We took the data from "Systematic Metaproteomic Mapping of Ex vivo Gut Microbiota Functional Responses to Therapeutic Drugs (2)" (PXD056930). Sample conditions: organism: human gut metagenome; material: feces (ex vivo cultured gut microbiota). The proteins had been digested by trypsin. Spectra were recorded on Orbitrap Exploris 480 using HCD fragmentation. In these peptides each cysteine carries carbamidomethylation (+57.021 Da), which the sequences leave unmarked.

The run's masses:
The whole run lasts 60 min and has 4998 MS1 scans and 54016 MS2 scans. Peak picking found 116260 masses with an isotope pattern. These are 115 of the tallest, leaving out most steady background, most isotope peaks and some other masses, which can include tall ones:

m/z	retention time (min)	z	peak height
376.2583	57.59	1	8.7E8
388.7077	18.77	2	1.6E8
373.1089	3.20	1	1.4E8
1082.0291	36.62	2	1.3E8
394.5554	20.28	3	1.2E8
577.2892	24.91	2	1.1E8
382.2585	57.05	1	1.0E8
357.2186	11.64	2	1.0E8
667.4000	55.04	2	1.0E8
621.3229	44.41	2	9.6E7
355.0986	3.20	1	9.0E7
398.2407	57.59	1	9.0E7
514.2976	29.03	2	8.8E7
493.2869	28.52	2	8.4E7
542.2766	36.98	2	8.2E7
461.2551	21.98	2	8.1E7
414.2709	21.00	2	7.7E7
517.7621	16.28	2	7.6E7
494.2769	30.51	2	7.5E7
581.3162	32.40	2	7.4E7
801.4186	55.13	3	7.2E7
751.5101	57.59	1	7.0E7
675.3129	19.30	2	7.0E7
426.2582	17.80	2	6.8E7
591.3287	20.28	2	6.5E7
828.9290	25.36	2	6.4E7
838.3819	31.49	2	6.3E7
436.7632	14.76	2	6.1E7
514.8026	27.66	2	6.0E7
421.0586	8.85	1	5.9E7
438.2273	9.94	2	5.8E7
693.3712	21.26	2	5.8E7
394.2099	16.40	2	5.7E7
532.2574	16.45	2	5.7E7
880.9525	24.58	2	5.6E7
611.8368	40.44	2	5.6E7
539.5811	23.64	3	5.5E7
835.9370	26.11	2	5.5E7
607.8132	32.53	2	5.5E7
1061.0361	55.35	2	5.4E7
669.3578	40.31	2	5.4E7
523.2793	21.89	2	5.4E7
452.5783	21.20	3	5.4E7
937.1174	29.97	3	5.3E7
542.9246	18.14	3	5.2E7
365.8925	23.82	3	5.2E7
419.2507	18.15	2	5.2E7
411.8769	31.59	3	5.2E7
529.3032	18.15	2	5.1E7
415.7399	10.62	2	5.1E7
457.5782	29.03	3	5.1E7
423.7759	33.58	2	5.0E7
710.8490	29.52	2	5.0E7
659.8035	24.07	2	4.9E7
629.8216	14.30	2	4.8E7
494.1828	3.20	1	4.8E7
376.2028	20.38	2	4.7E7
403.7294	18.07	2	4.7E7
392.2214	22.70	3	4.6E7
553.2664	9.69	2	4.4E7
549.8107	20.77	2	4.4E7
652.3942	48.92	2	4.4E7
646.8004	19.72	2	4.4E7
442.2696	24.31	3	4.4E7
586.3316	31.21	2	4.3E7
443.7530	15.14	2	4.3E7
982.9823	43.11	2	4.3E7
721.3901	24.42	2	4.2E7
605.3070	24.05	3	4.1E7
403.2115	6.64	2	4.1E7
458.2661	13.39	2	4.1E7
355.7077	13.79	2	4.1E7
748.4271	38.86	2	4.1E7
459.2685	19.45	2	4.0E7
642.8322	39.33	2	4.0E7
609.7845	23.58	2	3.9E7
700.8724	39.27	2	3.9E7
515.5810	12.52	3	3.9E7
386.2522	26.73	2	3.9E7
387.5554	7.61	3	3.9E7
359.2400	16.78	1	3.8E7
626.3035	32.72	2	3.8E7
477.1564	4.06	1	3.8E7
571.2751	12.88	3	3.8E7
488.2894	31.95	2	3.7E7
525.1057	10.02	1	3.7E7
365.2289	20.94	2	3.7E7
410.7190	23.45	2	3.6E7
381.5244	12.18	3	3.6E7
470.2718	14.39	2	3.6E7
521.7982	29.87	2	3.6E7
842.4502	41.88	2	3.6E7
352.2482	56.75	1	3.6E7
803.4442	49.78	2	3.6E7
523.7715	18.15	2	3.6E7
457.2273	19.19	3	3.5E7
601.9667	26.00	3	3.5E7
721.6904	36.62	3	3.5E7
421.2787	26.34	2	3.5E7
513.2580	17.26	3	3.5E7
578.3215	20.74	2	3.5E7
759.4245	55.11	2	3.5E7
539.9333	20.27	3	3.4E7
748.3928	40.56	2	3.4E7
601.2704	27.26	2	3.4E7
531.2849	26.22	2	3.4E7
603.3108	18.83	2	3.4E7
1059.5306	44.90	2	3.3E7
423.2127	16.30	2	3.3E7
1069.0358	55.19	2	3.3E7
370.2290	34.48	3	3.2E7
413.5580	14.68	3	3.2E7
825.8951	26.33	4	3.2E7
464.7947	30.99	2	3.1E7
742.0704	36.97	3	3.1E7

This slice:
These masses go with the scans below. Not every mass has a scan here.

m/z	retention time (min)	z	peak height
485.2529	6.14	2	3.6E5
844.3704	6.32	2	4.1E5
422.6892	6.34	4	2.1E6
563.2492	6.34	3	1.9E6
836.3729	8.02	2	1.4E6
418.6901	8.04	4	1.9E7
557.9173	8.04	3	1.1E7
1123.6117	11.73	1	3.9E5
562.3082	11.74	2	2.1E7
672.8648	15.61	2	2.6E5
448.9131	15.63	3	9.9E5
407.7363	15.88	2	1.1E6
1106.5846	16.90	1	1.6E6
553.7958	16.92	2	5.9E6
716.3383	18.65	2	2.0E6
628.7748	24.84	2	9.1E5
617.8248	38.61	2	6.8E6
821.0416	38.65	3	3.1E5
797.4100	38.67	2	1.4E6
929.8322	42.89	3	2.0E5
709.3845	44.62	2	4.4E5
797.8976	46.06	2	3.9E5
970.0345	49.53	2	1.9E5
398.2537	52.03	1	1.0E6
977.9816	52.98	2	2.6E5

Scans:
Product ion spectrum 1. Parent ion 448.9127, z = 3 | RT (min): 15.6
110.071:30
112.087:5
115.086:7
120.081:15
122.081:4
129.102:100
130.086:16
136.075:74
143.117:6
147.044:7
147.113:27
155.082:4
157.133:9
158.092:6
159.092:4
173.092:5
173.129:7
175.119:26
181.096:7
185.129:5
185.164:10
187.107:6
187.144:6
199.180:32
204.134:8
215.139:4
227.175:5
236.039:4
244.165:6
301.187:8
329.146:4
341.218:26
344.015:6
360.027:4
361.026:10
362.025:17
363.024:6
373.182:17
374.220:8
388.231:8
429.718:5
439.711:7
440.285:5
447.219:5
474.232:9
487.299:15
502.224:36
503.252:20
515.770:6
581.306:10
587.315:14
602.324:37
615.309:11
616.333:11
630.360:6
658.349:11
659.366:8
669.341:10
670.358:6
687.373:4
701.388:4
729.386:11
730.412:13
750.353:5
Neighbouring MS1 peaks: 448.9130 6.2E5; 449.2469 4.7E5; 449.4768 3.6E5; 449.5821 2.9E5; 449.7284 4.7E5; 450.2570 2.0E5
Likeliest peptide: RTDELKDVNVR
Est. probability: 99%
Competing matches: none close
Fragment assignments: imm(R-NH3) 112.087 | y1-NH3 158.092 | y1 175.119 | internal DVN 329.146 | b3 373.182 | y3 388.231 | b7^2 429.718 | a4 474.232 | y4 487.299 | b4 502.224 | a5 587.315 | y5 602.324 | b5 615.309 | y6 730.412

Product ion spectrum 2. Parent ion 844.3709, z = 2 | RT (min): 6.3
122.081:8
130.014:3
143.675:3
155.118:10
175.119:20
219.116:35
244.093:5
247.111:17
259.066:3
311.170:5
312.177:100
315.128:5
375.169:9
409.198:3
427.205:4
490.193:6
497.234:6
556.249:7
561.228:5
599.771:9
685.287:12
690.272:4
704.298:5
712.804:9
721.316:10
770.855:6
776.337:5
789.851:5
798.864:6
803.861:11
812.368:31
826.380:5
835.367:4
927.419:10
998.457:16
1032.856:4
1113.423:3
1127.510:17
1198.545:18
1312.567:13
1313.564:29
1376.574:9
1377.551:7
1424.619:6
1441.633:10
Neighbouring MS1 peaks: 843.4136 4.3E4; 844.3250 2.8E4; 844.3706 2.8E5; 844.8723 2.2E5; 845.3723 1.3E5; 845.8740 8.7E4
Likeliest peptide: M(+15.99)VQDAEANKEEDHR
Est. probability: 99%
Competing matches: none close
Fragment assignments: y1 175.119 | a2 219.116 | internal QD 244.093 | b2 247.111 | b3-CH4SO 311.170 | y2 312.177 | internal QDA 315.128 | b3 375.169 | y3-H2O 409.198 | y3 427.205 | b4 490.193 | b5-CH4SO 497.234 | y4 556.249 | b5 561.228 | y10^2 599.771 | y5 685.287 | b6 690.272 | y12-NH3^2 712.804 | y12^2 721.316 | y13^2 770.855 | p-CH4SO^2 812.368 | p-H2O^2 835.367 | y7 927.419 | y8 998.457 | y9 1127.510 | y10 1198.545 | b12-CH4SO 1312.567 | y11 1313.564 | b12 1376.574 | y12-NH3 1424.619 | y12 1441.633

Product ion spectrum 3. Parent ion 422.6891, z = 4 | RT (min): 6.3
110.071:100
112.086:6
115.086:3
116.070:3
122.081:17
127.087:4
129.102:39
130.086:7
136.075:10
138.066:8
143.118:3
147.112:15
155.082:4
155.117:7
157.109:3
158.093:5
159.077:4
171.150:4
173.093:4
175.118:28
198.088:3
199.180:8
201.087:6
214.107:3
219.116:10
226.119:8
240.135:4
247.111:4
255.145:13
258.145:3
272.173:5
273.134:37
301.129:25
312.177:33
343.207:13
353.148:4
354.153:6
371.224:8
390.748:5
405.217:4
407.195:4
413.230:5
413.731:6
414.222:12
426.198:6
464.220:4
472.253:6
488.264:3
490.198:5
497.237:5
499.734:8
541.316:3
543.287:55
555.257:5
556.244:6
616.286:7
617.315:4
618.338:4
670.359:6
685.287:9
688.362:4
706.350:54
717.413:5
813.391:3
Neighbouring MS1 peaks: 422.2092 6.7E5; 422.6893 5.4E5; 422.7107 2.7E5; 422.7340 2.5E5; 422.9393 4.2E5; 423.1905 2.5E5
The same neutral mass as scan 2, in a different charge state and at about the same time. Shared peaks include scan 2's b2, b4, y1, y2, y4 and y5.
Likeliest peptide: M(+15.99)VQDAEANKEEDHR
Est. probability: 99%
Competing matches: none close
Fragment assignments: imm(H) 110.071 | imm(R-NH3) 112.086 | y1-H2O 157.109 | y1-NH3 158.093 | y1 175.118 | y3^2 214.107 | a2 219.116 | b2 247.111 | y2 312.177 | y6^2 407.195 | b4-CH4SO 426.198 | y7^2 464.220 | b4 490.198 | b5-CH4SO 497.237 | y8^2 499.734 | y9-H2O^2 555.257 | y4 556.244 | y5 685.287 | y6 813.391

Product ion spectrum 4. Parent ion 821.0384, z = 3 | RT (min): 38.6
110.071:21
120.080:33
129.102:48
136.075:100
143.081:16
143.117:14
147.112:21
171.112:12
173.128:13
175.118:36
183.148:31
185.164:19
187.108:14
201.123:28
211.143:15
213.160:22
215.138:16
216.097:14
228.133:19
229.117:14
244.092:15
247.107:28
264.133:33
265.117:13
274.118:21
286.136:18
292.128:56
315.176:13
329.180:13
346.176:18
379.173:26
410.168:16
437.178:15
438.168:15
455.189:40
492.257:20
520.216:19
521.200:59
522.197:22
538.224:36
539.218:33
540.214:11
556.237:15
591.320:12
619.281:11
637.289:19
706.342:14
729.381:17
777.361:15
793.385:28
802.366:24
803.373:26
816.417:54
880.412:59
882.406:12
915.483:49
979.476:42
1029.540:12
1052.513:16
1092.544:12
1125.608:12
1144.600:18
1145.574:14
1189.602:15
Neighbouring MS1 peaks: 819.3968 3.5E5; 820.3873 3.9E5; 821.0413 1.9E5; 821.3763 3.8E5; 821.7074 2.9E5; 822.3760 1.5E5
Likeliest peptide: AATSESFGYNEDPIVSSDVIGM(+15.99)R
Est. probability: 90%
Competing matches: none close
Fragment assignments: imm(F) 120.080 | imm(Y) 136.075 | b2 143.081 | y1 175.118 | internal SFG-H2O 274.118 | internal SFG 292.128 | y3-CH4SO 315.176 | y3 379.173 | internal SFGY 455.189 | y4 492.257 | y5 591.320 | y6 706.342 | y7-CH4SO 729.381 | y7 793.385 | y8-CH4SO 816.417 | y8 880.412 | y9-CH4SO 915.483 | y9 979.476 | y10 1092.544 | y11 1189.602

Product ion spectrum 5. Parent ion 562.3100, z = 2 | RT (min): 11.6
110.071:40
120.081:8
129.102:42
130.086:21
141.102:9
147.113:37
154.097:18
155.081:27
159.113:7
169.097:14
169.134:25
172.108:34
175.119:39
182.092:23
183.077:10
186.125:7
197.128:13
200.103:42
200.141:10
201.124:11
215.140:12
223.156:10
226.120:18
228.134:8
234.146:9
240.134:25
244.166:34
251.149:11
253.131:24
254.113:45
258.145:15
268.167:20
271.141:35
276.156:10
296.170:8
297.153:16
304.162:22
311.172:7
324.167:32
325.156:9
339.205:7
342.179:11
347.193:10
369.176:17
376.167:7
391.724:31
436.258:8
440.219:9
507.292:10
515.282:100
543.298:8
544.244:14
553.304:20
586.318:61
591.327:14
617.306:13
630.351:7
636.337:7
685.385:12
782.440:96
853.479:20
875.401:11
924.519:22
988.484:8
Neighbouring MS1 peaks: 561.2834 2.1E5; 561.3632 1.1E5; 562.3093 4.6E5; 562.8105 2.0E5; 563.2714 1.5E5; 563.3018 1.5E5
Likeliest peptide: QAAAPVAPAAEK
Est. probability: 99%
Competing matches: none close
Fragment assignments: y1-H2O 129.102 | y1-NH3 130.086 | internal AP-CO 141.102 | y1 147.113 | internal AP 169.097 | internal PV-CO 169.134 | a2 172.108 | b2-H2O 182.092 | b2-NH3 183.077 | internal PV 197.128 | b2 200.103 | internal AAP 240.134 | b3-H2O 253.131 | b3-NH3 254.113 | y2-H2O 258.145 | internal APV 268.167 | b3 271.141 | y2 276.156 | internal AAAP 311.172 | b4-H2O 324.167 | internal AAPV 339.205 | b4 342.179 | y3 347.193 | internal PAAE 369.176 | y8^2 391.724 | internal PVAPA 436.258 | internal PVAPAA 507.292 | y5 515.282 | p-H2O^2 553.304 | y6 586.318 | b7-H2O 591.327 | y7 685.385 | y8 782.440 | y9 853.479 | y10 924.519

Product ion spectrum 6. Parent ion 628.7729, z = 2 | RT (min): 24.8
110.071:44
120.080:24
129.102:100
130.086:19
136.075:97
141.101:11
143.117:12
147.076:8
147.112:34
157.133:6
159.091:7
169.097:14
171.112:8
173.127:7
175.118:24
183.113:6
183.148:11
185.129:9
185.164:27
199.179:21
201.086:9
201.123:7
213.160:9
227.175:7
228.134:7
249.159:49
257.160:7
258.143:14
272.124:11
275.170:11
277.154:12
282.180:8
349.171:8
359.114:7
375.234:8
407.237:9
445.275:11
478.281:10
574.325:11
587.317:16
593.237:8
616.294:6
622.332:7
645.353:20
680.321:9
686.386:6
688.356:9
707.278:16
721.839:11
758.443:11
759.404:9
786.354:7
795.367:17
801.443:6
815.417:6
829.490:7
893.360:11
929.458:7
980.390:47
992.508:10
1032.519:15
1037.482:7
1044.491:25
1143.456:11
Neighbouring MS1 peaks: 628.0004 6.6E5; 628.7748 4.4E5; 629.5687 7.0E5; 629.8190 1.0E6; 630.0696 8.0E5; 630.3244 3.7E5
Likeliest peptide: LYSWNDESDK
Est. probability: 99%
Competing matches: none close
Fragment assignments: y1-H2O 129.102 | y1-NH3 130.086 | imm(Y) 136.075 | y1 147.112 | imm(W) 159.091 | a2 249.159 | b2 277.154 | y3 349.171 | y5 593.237 | y6 707.278 | y7 893.360 | y8 980.390 | y9 1143.456

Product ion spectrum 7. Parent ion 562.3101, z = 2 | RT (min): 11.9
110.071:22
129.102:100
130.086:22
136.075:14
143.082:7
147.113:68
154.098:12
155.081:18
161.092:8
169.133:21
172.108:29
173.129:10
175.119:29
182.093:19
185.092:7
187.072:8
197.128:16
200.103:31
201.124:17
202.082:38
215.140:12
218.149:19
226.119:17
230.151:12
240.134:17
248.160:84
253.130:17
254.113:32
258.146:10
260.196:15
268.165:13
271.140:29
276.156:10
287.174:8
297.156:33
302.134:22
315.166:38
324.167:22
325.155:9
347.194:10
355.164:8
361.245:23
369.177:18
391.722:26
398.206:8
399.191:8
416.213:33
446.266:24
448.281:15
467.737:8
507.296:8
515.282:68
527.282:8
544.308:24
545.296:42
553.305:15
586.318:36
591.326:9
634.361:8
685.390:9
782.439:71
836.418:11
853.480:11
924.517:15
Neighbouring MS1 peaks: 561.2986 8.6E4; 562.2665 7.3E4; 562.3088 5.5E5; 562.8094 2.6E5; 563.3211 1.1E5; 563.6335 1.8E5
The same precursor as scan 5 and at about the same time. Recurring here: scan 5's y3, y5, y6, y7, y8, y8^2, y9 and y10.
Likeliest peptide: QAAAPVAPAAEK
Est. probability: 99%
Competing matches: none close
Fragment assignments: y1-H2O 129.102 | y1-NH3 130.086 | y1 147.113 | a2 172.108 | b2-H2O 182.093 | b2 200.103 | internal AAP 240.134 | b3-H2O 253.130 | b3-NH3 254.113 | y2-H2O 258.146 | internal APV 268.165 | b3 271.140 | y2 276.156 | b4-H2O 324.167 | b4-NH3 325.155 | y3 347.194 | internal PAAE 369.177 | y8^2 391.722 | internal PVAPAA 507.296 | y5 515.282 | p-H2O^2 553.305 | y6 586.318 | b7-H2O 591.326 | y7 685.390 | y8 782.439 | y9 853.480 | y10 924.517

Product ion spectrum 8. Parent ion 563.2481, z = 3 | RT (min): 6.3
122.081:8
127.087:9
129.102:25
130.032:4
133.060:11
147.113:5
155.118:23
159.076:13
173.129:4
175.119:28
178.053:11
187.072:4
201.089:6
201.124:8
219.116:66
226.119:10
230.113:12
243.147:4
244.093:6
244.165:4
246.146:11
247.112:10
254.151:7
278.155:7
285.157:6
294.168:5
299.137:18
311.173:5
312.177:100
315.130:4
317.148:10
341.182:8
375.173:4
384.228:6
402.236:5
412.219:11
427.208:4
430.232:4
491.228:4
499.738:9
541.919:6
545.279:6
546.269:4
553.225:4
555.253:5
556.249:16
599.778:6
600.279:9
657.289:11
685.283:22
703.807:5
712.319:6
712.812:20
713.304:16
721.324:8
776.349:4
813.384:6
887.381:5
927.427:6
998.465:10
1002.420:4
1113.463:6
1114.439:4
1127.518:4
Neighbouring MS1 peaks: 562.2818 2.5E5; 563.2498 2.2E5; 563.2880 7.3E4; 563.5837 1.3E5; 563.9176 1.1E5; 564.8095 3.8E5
The same neutral mass as scan 2, in a different charge state and at about the same time. The peaks in common include that scan's y3, y4, y5, y7, y8, y9, y10^2 and y12^2.
Likeliest peptide: M(+15.99)VQDAEANKEEDHR
Est. probability: 99%
Competing matches: none close
Fragment assignments: internal DA-CO 159.076 | y1 175.119 | internal DA 187.072 | internal AE 201.089 | a2 219.116 | internal NK 243.147 | internal QD 244.093 | b2 247.112 | y2-H2O 294.168 | b3-CH4SO 311.173 | y2 312.177 | internal QDA 315.130 | b3 375.173 | y3 427.208 | y8-NH3^2 491.228 | y8^2 499.738 | p-CH4SO^3 541.919 | y9-H2O^2 555.253 | y4 556.249 | y10^2 599.778 | y10^2 M+1 600.279 | y11^2 657.289 | y5 685.283 | y12-H2O^2 712.319 | y12-NH3^2 712.812 | y12^2 721.324 | y6 813.384 | y7 927.427 | y8 998.465 | y9 1127.518

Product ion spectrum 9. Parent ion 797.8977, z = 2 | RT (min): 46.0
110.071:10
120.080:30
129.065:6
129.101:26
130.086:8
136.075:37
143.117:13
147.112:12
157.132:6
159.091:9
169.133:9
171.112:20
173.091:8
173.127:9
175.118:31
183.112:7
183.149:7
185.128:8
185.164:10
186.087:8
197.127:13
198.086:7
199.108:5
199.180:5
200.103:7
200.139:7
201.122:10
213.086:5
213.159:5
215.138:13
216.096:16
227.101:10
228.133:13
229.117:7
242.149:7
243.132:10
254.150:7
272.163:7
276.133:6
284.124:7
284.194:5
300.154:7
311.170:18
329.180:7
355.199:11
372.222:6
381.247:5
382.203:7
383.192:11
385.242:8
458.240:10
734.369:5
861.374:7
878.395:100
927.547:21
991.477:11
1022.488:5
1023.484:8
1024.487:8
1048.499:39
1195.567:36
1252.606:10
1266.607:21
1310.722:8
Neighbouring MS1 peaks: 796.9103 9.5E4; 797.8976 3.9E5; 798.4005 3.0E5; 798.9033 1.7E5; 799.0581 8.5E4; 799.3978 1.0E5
Likeliest peptide: GASLAFGIPFTENDR
Est. probability: 99%
Competing matches: none close
Fragment assignments: imm(F) 120.080 | b2 129.065 | internal GI-CO 143.117 | internal LA-CO 157.132 | internal GI 171.112 | internal SL-CO 173.127 | y1 175.118 | internal SL-H2O 183.112 | internal LA 185.128 | b3-H2O 198.086 | internal SL 201.122 | b3 216.096 | internal AFG 276.133 | b4-H2O 311.170 | b4 329.180 | b5-H2O 382.203 | y7-NH3 861.374 | y7 878.395 | y8 991.477 | y9 1048.499 | y10 1195.567 | y11 1266.607

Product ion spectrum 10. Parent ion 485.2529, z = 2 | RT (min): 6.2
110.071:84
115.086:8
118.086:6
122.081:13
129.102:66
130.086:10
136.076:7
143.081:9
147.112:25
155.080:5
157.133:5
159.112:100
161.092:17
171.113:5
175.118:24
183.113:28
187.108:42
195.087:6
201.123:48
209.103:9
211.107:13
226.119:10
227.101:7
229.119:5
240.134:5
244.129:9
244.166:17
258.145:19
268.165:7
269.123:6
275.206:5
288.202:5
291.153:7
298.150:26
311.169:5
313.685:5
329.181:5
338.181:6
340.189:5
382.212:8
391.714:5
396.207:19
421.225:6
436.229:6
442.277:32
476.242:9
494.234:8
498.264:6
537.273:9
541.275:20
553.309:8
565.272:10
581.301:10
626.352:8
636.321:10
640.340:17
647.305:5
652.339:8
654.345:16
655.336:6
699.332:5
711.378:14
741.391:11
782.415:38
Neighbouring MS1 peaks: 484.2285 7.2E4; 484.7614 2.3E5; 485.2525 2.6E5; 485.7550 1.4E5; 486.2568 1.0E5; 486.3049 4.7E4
Likeliest peptide: EVDKTVHAA
Est. probability: 98%
Competing matches: none close
Fragment assignments: imm(H) 110.071 | y2-H2O 143.081 | y2 161.092 | a2 201.123 | b2-H2O 211.107 | b2 229.119 | y3 298.150 | y6^2 313.685 | internal TVH 338.181 | b7-H2O^2 396.207 | p-H2O^2 476.242 | y5 498.264 | y6 626.352 | b6-H2O 654.345 | b6-NH3 655.336 | y7 741.391

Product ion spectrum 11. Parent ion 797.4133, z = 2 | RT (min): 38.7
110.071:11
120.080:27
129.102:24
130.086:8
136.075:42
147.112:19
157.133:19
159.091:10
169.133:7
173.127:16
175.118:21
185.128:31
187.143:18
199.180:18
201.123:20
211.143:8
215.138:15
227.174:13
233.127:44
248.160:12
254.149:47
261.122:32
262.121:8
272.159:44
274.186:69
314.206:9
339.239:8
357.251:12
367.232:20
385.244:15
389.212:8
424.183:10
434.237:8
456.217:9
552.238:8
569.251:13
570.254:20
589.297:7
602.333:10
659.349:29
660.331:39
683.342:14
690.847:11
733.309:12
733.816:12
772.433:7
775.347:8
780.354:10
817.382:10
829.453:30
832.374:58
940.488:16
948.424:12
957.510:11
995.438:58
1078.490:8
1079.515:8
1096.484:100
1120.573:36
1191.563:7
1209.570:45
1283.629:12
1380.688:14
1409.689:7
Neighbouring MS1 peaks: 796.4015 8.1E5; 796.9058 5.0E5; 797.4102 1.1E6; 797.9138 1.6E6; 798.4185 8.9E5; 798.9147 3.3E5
Likeliest peptide: LASLLTYGDAAEDVR
Est. probability: 99%
Competing matches: none close
Fragment assignments: imm(Y) 136.075 | a2 157.133 | internal SL-CO 173.127 | y1 175.118 | b2 185.128 | internal LT-CO 187.143 | internal LL-CO 199.180 | internal SL 201.123 | internal LT 215.138 | internal LL 227.174 | b3-H2O 254.149 | b3 272.159 | y2 274.186 | internal SLL 314.206 | a4 357.251 | b4-H2O 367.232 | b4 385.244 | y3 389.212 | y5 589.297 | y6 660.331 | y7 775.347 | y8 832.374 | y9 995.438 | y10 1096.484 | y11-H2O 1191.563 | y11 1209.570 | y13 1409.689

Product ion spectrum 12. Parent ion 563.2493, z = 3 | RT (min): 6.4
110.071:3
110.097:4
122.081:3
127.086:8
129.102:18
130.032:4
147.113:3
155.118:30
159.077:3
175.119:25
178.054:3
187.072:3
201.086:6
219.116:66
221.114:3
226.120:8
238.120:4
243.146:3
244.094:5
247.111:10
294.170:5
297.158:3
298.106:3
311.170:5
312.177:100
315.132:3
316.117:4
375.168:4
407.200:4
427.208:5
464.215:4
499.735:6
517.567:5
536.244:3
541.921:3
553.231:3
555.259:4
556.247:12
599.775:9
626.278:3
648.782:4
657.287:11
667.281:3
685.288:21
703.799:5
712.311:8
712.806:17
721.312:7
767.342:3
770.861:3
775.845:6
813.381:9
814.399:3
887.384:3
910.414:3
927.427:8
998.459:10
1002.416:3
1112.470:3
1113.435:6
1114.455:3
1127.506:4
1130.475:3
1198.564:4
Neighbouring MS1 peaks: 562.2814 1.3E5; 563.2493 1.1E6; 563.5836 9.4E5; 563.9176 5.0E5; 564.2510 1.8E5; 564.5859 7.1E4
The same neutral mass as scan 2, at another charge and at about the same time. Recurring here: that scan's y4, y5, y7, y8, y9, y10^2, y12^2 and y13^2.
Likeliest peptide: M(+15.99)VQDAEANKEEDHR
Est. probability: 99%
Competing matches: none close
Fragment assignments: imm(H) 110.071 | internal DA-CO 159.077 | y1 175.119 | internal DA 187.072 | internal AE 201.086 | a2 219.116 | internal NK 243.146 | internal QD 244.094 | b2 247.111 | b3-CH4SO 311.170 | y2 312.177 | internal QDA 315.132 | b3 375.168 | y6^2 407.200 | y3 427.208 | y7^2 464.215 | y8^2 499.735 | y4 556.247 | y10^2 599.775 | b6-CH4SO 626.278 | y11-NH3^2 648.782 | y11^2 657.287 | y5-H2O 667.281 | y5 685.288 | y12-H2O^2 712.311 | y12-NH3^2 712.806 | y12^2 721.312 | y13^2 770.861 | y6 813.381 | y7 927.427 | y8 998.459 | y9 1127.506

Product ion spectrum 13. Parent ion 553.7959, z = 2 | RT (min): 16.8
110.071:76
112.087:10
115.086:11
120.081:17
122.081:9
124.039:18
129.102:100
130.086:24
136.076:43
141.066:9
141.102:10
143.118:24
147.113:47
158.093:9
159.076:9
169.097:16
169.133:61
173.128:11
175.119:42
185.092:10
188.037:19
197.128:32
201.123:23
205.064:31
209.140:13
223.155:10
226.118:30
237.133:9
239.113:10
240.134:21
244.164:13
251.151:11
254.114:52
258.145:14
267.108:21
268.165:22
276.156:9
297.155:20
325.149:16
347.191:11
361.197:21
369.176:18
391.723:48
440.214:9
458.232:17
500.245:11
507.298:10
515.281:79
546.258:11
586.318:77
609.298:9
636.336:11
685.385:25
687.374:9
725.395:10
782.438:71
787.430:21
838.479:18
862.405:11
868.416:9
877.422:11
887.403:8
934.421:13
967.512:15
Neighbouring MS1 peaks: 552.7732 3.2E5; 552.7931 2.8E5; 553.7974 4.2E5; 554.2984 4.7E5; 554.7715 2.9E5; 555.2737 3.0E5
Relative to scan 5, this peptide measures about 17.03 Da lighter. The peaks in common include scan 5's y1, y2, y3, y5, y6, y7, y8 and y8^2. Shifted by that mass: that scan's b3 to 254.114, b4 to 325.149.
Likeliest peptide: (-17.03)-QAAAPVAPAAEK
Est. probability: 99%
Competing matches: none close
Fragment assignments: y1-H2O 129.102 | y1-NH3 130.086 | y1 147.113 | a3 226.118 | internal AAP 240.134 | b3 254.114 | y2-H2O 258.145 | internal APV 268.165 | y2 276.156 | a4 297.155 | b4 325.149 | y3 347.191 | internal PAAE 369.176 | y8^2 391.723 | y5 515.281 | y6 586.318 | y7 685.385 | y8 782.438

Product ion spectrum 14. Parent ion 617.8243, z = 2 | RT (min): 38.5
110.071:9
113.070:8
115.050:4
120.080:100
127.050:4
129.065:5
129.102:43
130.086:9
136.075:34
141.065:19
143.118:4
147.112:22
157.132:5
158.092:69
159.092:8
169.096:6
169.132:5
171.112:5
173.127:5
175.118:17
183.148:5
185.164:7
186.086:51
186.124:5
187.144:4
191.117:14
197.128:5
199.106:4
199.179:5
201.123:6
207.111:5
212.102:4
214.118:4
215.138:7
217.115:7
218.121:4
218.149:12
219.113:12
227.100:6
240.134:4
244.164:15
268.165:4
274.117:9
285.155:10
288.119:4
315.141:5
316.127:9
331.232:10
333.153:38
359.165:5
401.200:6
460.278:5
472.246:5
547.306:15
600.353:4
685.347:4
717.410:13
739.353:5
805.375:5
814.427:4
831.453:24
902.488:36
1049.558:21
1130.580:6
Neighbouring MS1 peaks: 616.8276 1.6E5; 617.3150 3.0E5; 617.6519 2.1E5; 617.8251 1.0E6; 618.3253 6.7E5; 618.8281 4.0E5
Likeliest peptide: NAFANVASELAK
Est. probability: 99%
Competing matches: none close
Fragment assignments: imm(F) 120.080 | y1-H2O 129.102 | y1-NH3 130.086 | internal VA-CO 143.118 | y1 147.112 | a2 158.092 | internal VA 171.112 | b2 186.086 | internal NV-CO 186.124 | internal AF-CO 191.117 | y2-NH3 201.123 | internal NV 214.118 | y2 218.149 | internal AF 219.113 | internal ANV 285.155 | internal ASE 288.119 | b3-H2O 315.141 | b3-NH3 316.127 | y3 331.232 | b3 333.153 | internal ASEL 401.200 | y4 460.278 | y5 547.306 | y7 717.410 | y8-NH3 814.427 | y8 831.453 | y9 902.488 | y10 1049.558

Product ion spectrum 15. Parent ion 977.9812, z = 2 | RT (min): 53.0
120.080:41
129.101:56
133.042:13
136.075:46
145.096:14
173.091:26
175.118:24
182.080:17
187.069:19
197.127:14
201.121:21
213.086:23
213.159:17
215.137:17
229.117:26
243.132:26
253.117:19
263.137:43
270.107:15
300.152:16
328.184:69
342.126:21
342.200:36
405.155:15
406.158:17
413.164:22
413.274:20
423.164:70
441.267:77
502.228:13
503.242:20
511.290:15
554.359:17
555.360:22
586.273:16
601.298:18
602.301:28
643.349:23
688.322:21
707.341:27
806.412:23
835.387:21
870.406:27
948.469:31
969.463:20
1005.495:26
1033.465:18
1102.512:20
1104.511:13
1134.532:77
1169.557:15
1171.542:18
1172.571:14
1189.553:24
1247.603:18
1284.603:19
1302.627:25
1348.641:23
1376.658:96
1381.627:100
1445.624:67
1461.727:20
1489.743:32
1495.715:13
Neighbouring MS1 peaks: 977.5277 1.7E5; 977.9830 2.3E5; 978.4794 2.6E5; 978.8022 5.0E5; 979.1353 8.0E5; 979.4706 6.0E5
Likeliest peptide: IKASDESELESLLDATAY
Est. probability: 80%
Competing matches: none close
Fragment assignments: imm(Y) 136.075 | y1 182.080 | y2 253.117 | b11-H2O^2 586.273 | p-NH3^2 969.463 | b10 1102.512 | b11-H2O 1171.542 | b11 1189.553 | b12-H2O 1284.603 | b12 1302.627

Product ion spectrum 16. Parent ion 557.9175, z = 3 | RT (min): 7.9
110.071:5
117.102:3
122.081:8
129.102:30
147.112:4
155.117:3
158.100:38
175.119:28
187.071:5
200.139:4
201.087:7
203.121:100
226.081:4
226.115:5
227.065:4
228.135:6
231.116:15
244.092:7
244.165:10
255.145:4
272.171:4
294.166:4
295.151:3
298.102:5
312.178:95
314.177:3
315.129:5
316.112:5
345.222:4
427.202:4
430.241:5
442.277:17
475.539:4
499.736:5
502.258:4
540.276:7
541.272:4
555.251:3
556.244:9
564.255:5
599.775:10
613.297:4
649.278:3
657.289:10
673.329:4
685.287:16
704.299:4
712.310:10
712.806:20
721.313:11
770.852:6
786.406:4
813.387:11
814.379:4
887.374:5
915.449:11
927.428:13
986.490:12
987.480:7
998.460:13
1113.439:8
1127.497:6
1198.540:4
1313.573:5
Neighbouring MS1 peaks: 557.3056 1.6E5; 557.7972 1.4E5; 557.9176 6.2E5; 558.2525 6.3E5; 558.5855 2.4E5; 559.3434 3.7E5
Compared with scan 8, the neutral mass is about 15.99 Da lighter. Shared peaks include scan 8's y6, y7, y8, y8^2, y9, y10^2, y11^2 and y12^2. Moved by the same mass: scan 8's b2 to 231.116.
Likeliest peptide: MVQDAEANKEEDHR
Est. probability: 99%
Competing matches: none close
Fragment assignments: imm(H) 110.071 | y1 175.119 | internal DA 187.071 | internal VQ-CO 200.139 | internal AE 201.087 | a2 203.121 | internal VQ 228.135 | b2 231.116 | internal QD 244.092 | y2-H2O 294.166 | y2-NH3 295.151 | internal DAE-H2O 298.102 | y2 312.178 | internal QDA 315.129 | internal DAE 316.112 | y3 427.202 | y8^2 499.736 | y9-H2O^2 555.251 | y4 556.244 | y9^2 564.255 | y10^2 599.775 | y11^2 657.289 | y5 685.287 | y12-H2O^2 712.310 | y12-NH3^2 712.806 | y12^2 721.313 | y13^2 770.852 | y6 813.387 | y7 927.428 | y8 998.460 | y9 1127.497 | y10 1198.540 | y11 1313.573

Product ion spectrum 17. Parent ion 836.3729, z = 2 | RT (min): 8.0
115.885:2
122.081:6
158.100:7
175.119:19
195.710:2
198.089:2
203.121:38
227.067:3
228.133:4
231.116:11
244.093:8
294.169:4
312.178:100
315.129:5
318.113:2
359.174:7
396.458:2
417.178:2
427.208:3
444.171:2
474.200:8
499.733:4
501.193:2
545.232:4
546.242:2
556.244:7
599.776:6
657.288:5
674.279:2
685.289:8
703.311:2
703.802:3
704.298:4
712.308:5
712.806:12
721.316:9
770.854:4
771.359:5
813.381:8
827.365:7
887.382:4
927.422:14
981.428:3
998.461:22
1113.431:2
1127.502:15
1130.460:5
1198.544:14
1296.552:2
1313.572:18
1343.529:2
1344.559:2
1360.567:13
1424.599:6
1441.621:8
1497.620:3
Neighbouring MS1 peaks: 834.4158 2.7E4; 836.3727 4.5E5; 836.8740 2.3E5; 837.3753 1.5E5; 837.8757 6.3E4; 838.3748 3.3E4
The same neutral mass as scan 16, at another charge and at about the same time. Recurring here: that scan's y8^2, y9, y10, y10^2, y11, y11^2, y12^2 and y13^2.
Likeliest peptide: MVQDAEANKEEDHR
Est. probability: 99%
Competing matches: none close
Fragment assignments: y1 175.119 | a2 203.121 | internal VQ 228.133 | b2 231.116 | internal QD 244.093 | y2-H2O 294.169 | y2 312.178 | internal QDA 315.129 | b3 359.174 | y3 427.208 | internal QDAE 444.171 | b4 474.200 | y8^2 499.733 | b5 545.232 | y4 556.244 | y10^2 599.776 | y11^2 657.288 | b6 674.279 | y5 685.289 | y12-H2O^2 712.308 | y12-NH3^2 712.806 | y12^2 721.316 | y13^2 770.854 | y13^2 M+1 771.359 | y6 813.381 | p-H2O^2 827.365 | y7 927.422 | y8-NH3 981.428 | y8 998.461 | y9 1127.502 | y10 1198.544 | y11-NH3 1296.552 | y11 1313.572 | b12-NH3 1343.529 | b12 1360.567 | y12-NH3 1424.599 | y12 1441.621 | b13 1497.620

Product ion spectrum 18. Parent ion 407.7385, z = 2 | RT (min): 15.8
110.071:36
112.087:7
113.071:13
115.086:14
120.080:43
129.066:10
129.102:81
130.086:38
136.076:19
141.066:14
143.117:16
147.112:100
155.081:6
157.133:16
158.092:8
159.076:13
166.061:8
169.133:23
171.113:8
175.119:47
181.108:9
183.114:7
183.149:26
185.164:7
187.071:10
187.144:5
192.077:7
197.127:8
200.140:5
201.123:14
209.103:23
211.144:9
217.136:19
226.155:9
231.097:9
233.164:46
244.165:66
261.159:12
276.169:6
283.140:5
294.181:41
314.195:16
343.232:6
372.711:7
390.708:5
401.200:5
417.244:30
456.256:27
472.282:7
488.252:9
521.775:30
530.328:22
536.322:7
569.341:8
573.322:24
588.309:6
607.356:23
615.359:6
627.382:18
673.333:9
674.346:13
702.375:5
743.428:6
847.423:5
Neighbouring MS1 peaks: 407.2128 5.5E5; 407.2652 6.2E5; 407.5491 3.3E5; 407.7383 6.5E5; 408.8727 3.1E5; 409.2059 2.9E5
Likeliest peptide: AGITEVPK
Est. probability: 99%
Competing matches: none close
Fragment assignments: b2 129.066 | y1-H2O 129.102 | y1-NH3 130.086 | y1 147.112 | y2-H2O 226.155 | y2 244.165 | y3 343.232 | internal GITE 401.200 | y5 573.322 | y7 743.428

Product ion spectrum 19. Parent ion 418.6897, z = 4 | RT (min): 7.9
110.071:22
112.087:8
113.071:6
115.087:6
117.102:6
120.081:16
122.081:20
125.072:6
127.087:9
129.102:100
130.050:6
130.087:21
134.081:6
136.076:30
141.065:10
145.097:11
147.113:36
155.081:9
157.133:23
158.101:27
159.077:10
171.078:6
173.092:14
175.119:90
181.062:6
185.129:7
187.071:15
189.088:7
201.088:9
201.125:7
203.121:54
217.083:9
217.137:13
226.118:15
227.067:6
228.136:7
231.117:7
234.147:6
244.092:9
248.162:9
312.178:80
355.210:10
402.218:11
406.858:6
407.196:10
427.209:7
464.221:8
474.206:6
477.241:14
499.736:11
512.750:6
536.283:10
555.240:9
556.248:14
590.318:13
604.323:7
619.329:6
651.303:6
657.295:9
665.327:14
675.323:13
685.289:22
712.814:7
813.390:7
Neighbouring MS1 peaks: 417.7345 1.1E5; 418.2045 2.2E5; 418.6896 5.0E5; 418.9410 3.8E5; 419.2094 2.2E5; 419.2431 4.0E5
Same neutral mass as scan 16, at another charge and at about the same time. Recurring here: scan 16's y1, y2, y3, y4, y5, y6, y8^2 and y11^2.
Likeliest peptide: MVQDAEANKEEDHR
Est. probability: 99%
Competing matches: none close
Fragment assignments: imm(H) 110.071 | imm(R-NH3) 112.087 | y1 175.119 | a2 203.121 | b2 231.117 | y2 312.178 | y6^2 407.196 | y3 427.209 | y7^2 464.221 | b4 474.206 | y8^2 499.736 | y4 556.248 | y11^2 657.295 | y5 685.289 | y12-NH3^2 712.814 | y6 813.390

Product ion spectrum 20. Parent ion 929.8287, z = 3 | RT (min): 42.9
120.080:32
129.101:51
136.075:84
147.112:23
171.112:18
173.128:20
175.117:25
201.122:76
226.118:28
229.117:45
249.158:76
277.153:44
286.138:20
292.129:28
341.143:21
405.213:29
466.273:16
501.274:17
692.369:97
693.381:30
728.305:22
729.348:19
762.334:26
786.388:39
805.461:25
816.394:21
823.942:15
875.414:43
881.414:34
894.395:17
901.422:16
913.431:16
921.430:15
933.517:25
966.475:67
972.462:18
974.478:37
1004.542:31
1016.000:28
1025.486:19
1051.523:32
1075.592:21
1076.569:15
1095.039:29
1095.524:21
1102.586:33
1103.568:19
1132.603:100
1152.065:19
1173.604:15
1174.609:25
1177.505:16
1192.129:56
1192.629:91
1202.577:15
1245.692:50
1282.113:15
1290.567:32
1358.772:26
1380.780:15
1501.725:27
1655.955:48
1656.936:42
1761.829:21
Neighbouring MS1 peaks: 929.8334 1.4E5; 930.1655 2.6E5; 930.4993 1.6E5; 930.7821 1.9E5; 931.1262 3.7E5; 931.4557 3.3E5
Likeliest peptide: LYQPQDATTNPSLILGAAQIPEYRK
Est. probability: 99%
Competing matches: none close
Fragment assignments: y1-H2O 129.101 | imm(Y) 136.075 | y1 147.112 | a2 249.158 | b2 277.153 | internal PQD 341.143 | b3 405.213 | y3 466.273 | y5 692.369 | y6 805.461 | b7 816.394 | y7 933.517 | y8 1004.542 | y9 1075.592 | y10 1132.603 | y22^2 1192.129 | y22^2 M+1 1192.629 | y11 1245.692 | y12 1358.772 | y15 1655.955

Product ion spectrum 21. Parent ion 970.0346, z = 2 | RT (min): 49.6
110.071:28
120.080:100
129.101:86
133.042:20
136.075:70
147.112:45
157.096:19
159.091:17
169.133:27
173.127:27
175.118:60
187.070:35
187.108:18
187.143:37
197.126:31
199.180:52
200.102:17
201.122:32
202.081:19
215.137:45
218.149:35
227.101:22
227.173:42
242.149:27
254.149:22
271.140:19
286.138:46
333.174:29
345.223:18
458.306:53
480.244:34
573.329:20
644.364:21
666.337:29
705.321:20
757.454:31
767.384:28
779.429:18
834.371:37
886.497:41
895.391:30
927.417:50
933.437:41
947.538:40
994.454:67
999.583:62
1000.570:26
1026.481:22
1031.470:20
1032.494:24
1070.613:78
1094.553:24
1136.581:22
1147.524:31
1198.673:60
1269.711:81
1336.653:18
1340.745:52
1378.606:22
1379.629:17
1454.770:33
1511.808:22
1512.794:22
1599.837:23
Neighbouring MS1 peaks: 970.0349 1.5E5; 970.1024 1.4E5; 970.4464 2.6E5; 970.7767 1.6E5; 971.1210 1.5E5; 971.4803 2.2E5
Likeliest peptide: LLNSGNAAQALELADLGIR
Est. probability: 99%
Competing matches: none close
Fragment assignments: y1 175.118 | a2 199.180 | b2 227.173 | internal AAQ 271.140 | internal DLG 286.138 | y3 345.223 | y4 458.306 | y5 573.329 | y6 644.364 | y7 757.454 | y8 886.497 | y9 999.583 | y10 1070.613 | y11 1198.673 | y12 1269.711 | y13 1340.745 | y14 1454.770 | y15 1511.808

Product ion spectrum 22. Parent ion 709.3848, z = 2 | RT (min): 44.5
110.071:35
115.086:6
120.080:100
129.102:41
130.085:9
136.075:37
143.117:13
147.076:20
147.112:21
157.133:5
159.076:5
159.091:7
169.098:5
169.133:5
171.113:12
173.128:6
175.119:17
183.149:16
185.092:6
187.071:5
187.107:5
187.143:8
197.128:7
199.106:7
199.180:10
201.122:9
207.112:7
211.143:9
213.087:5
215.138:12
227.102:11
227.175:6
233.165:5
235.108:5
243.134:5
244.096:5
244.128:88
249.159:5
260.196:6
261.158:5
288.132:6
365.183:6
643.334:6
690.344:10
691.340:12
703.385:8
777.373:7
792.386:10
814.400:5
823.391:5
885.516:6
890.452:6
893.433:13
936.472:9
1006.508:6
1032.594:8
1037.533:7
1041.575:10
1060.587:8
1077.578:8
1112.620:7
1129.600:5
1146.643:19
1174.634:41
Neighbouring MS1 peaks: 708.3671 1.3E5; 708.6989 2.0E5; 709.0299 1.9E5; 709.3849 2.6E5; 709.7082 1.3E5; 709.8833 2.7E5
Likeliest peptide: ASFAGLRPLFNPQ
Est. probability: 99%
Competing matches: none close
Fragment assignments: imm(F) 120.080 | y1 147.076 | b2 159.076 | y2-NH3 227.102 | y2 244.128 | b3-H2O 288.132 | b7 703.385 | a10 1032.594 | y9 1041.575 | b10 1060.587 | y10 1112.620 | a11 1146.643 | b11 1174.634

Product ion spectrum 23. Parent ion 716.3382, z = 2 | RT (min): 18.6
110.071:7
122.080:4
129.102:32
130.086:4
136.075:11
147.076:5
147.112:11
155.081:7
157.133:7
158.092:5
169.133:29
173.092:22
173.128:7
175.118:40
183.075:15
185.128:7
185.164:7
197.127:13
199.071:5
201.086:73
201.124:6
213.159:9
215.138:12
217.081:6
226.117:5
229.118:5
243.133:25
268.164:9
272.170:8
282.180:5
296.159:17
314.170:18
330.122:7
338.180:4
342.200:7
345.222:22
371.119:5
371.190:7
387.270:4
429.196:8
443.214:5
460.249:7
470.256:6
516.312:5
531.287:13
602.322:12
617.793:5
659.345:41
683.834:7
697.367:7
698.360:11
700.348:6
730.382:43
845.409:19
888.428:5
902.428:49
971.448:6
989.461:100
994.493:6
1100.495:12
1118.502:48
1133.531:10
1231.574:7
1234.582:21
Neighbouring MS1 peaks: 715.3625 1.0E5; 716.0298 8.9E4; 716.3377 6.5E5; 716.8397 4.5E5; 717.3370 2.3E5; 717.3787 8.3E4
Likeliest peptide: EALESGDAGAADAVR
Est. probability: 99%
Competing matches: none close
Fragment assignments: internal AL-CO 157.133 | y1-NH3 158.092 | a2 173.092 | y1 175.118 | b2-H2O 183.075 | internal AL 185.128 | internal ES-H2O 199.071 | b2 201.086 | internal LE-CO 215.138 | internal ES 217.081 | internal LE 243.133 | b3-H2O 296.159 | b3 314.170 | y3 345.222 | b4 443.214 | y4 460.249 | y5 531.287 | y6 602.322 | y7 659.345 | y8 730.382 | y9 845.409 | y10 902.428 | y11-H2O 971.448 | y11 989.461 | y12-H2O 1100.495 | y12 1118.502

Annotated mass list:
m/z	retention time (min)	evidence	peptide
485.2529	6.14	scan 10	EVDKTVHAA
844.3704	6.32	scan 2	M(+15.99)VQDAEANKEEDHR
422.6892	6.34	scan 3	M(+15.99)VQDAEANKEEDHR
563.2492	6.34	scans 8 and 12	M(+15.99)VQDAEANKEEDHR
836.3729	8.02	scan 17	MVQDAEANKEEDHR
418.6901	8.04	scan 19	MVQDAEANKEEDHR
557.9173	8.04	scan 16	MVQDAEANKEEDHR
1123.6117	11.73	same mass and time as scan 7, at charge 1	QAAAPVAPAAEK
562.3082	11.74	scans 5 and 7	QAAAPVAPAAEK
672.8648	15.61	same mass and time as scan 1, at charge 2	RTDELKDVNVR
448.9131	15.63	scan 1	RTDELKDVNVR
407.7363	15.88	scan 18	AGITEVPK
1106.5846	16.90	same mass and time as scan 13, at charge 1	(-17.03)-QAAAPVAPAAEK
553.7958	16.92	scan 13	(-17.03)-QAAAPVAPAAEK
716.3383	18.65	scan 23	EALESGDAGAADAVR
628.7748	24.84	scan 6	LYSWNDESDK
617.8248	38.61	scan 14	NAFANVASELAK
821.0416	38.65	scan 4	AATSESFGYNEDPIVSSDVIGM(+15.99)R
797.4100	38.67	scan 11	LASLLTYGDAAEDVR
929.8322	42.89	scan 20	LYQPQDATTNPSLILGAAQIPEYRK
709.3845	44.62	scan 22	ASFAGLRPLFNPQ
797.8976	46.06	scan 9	GASLAFGIPFTENDR
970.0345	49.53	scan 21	LLNSGNAAQALELADLGIR
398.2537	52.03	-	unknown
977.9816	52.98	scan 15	IKASDESELESLLDATAY (uncertain)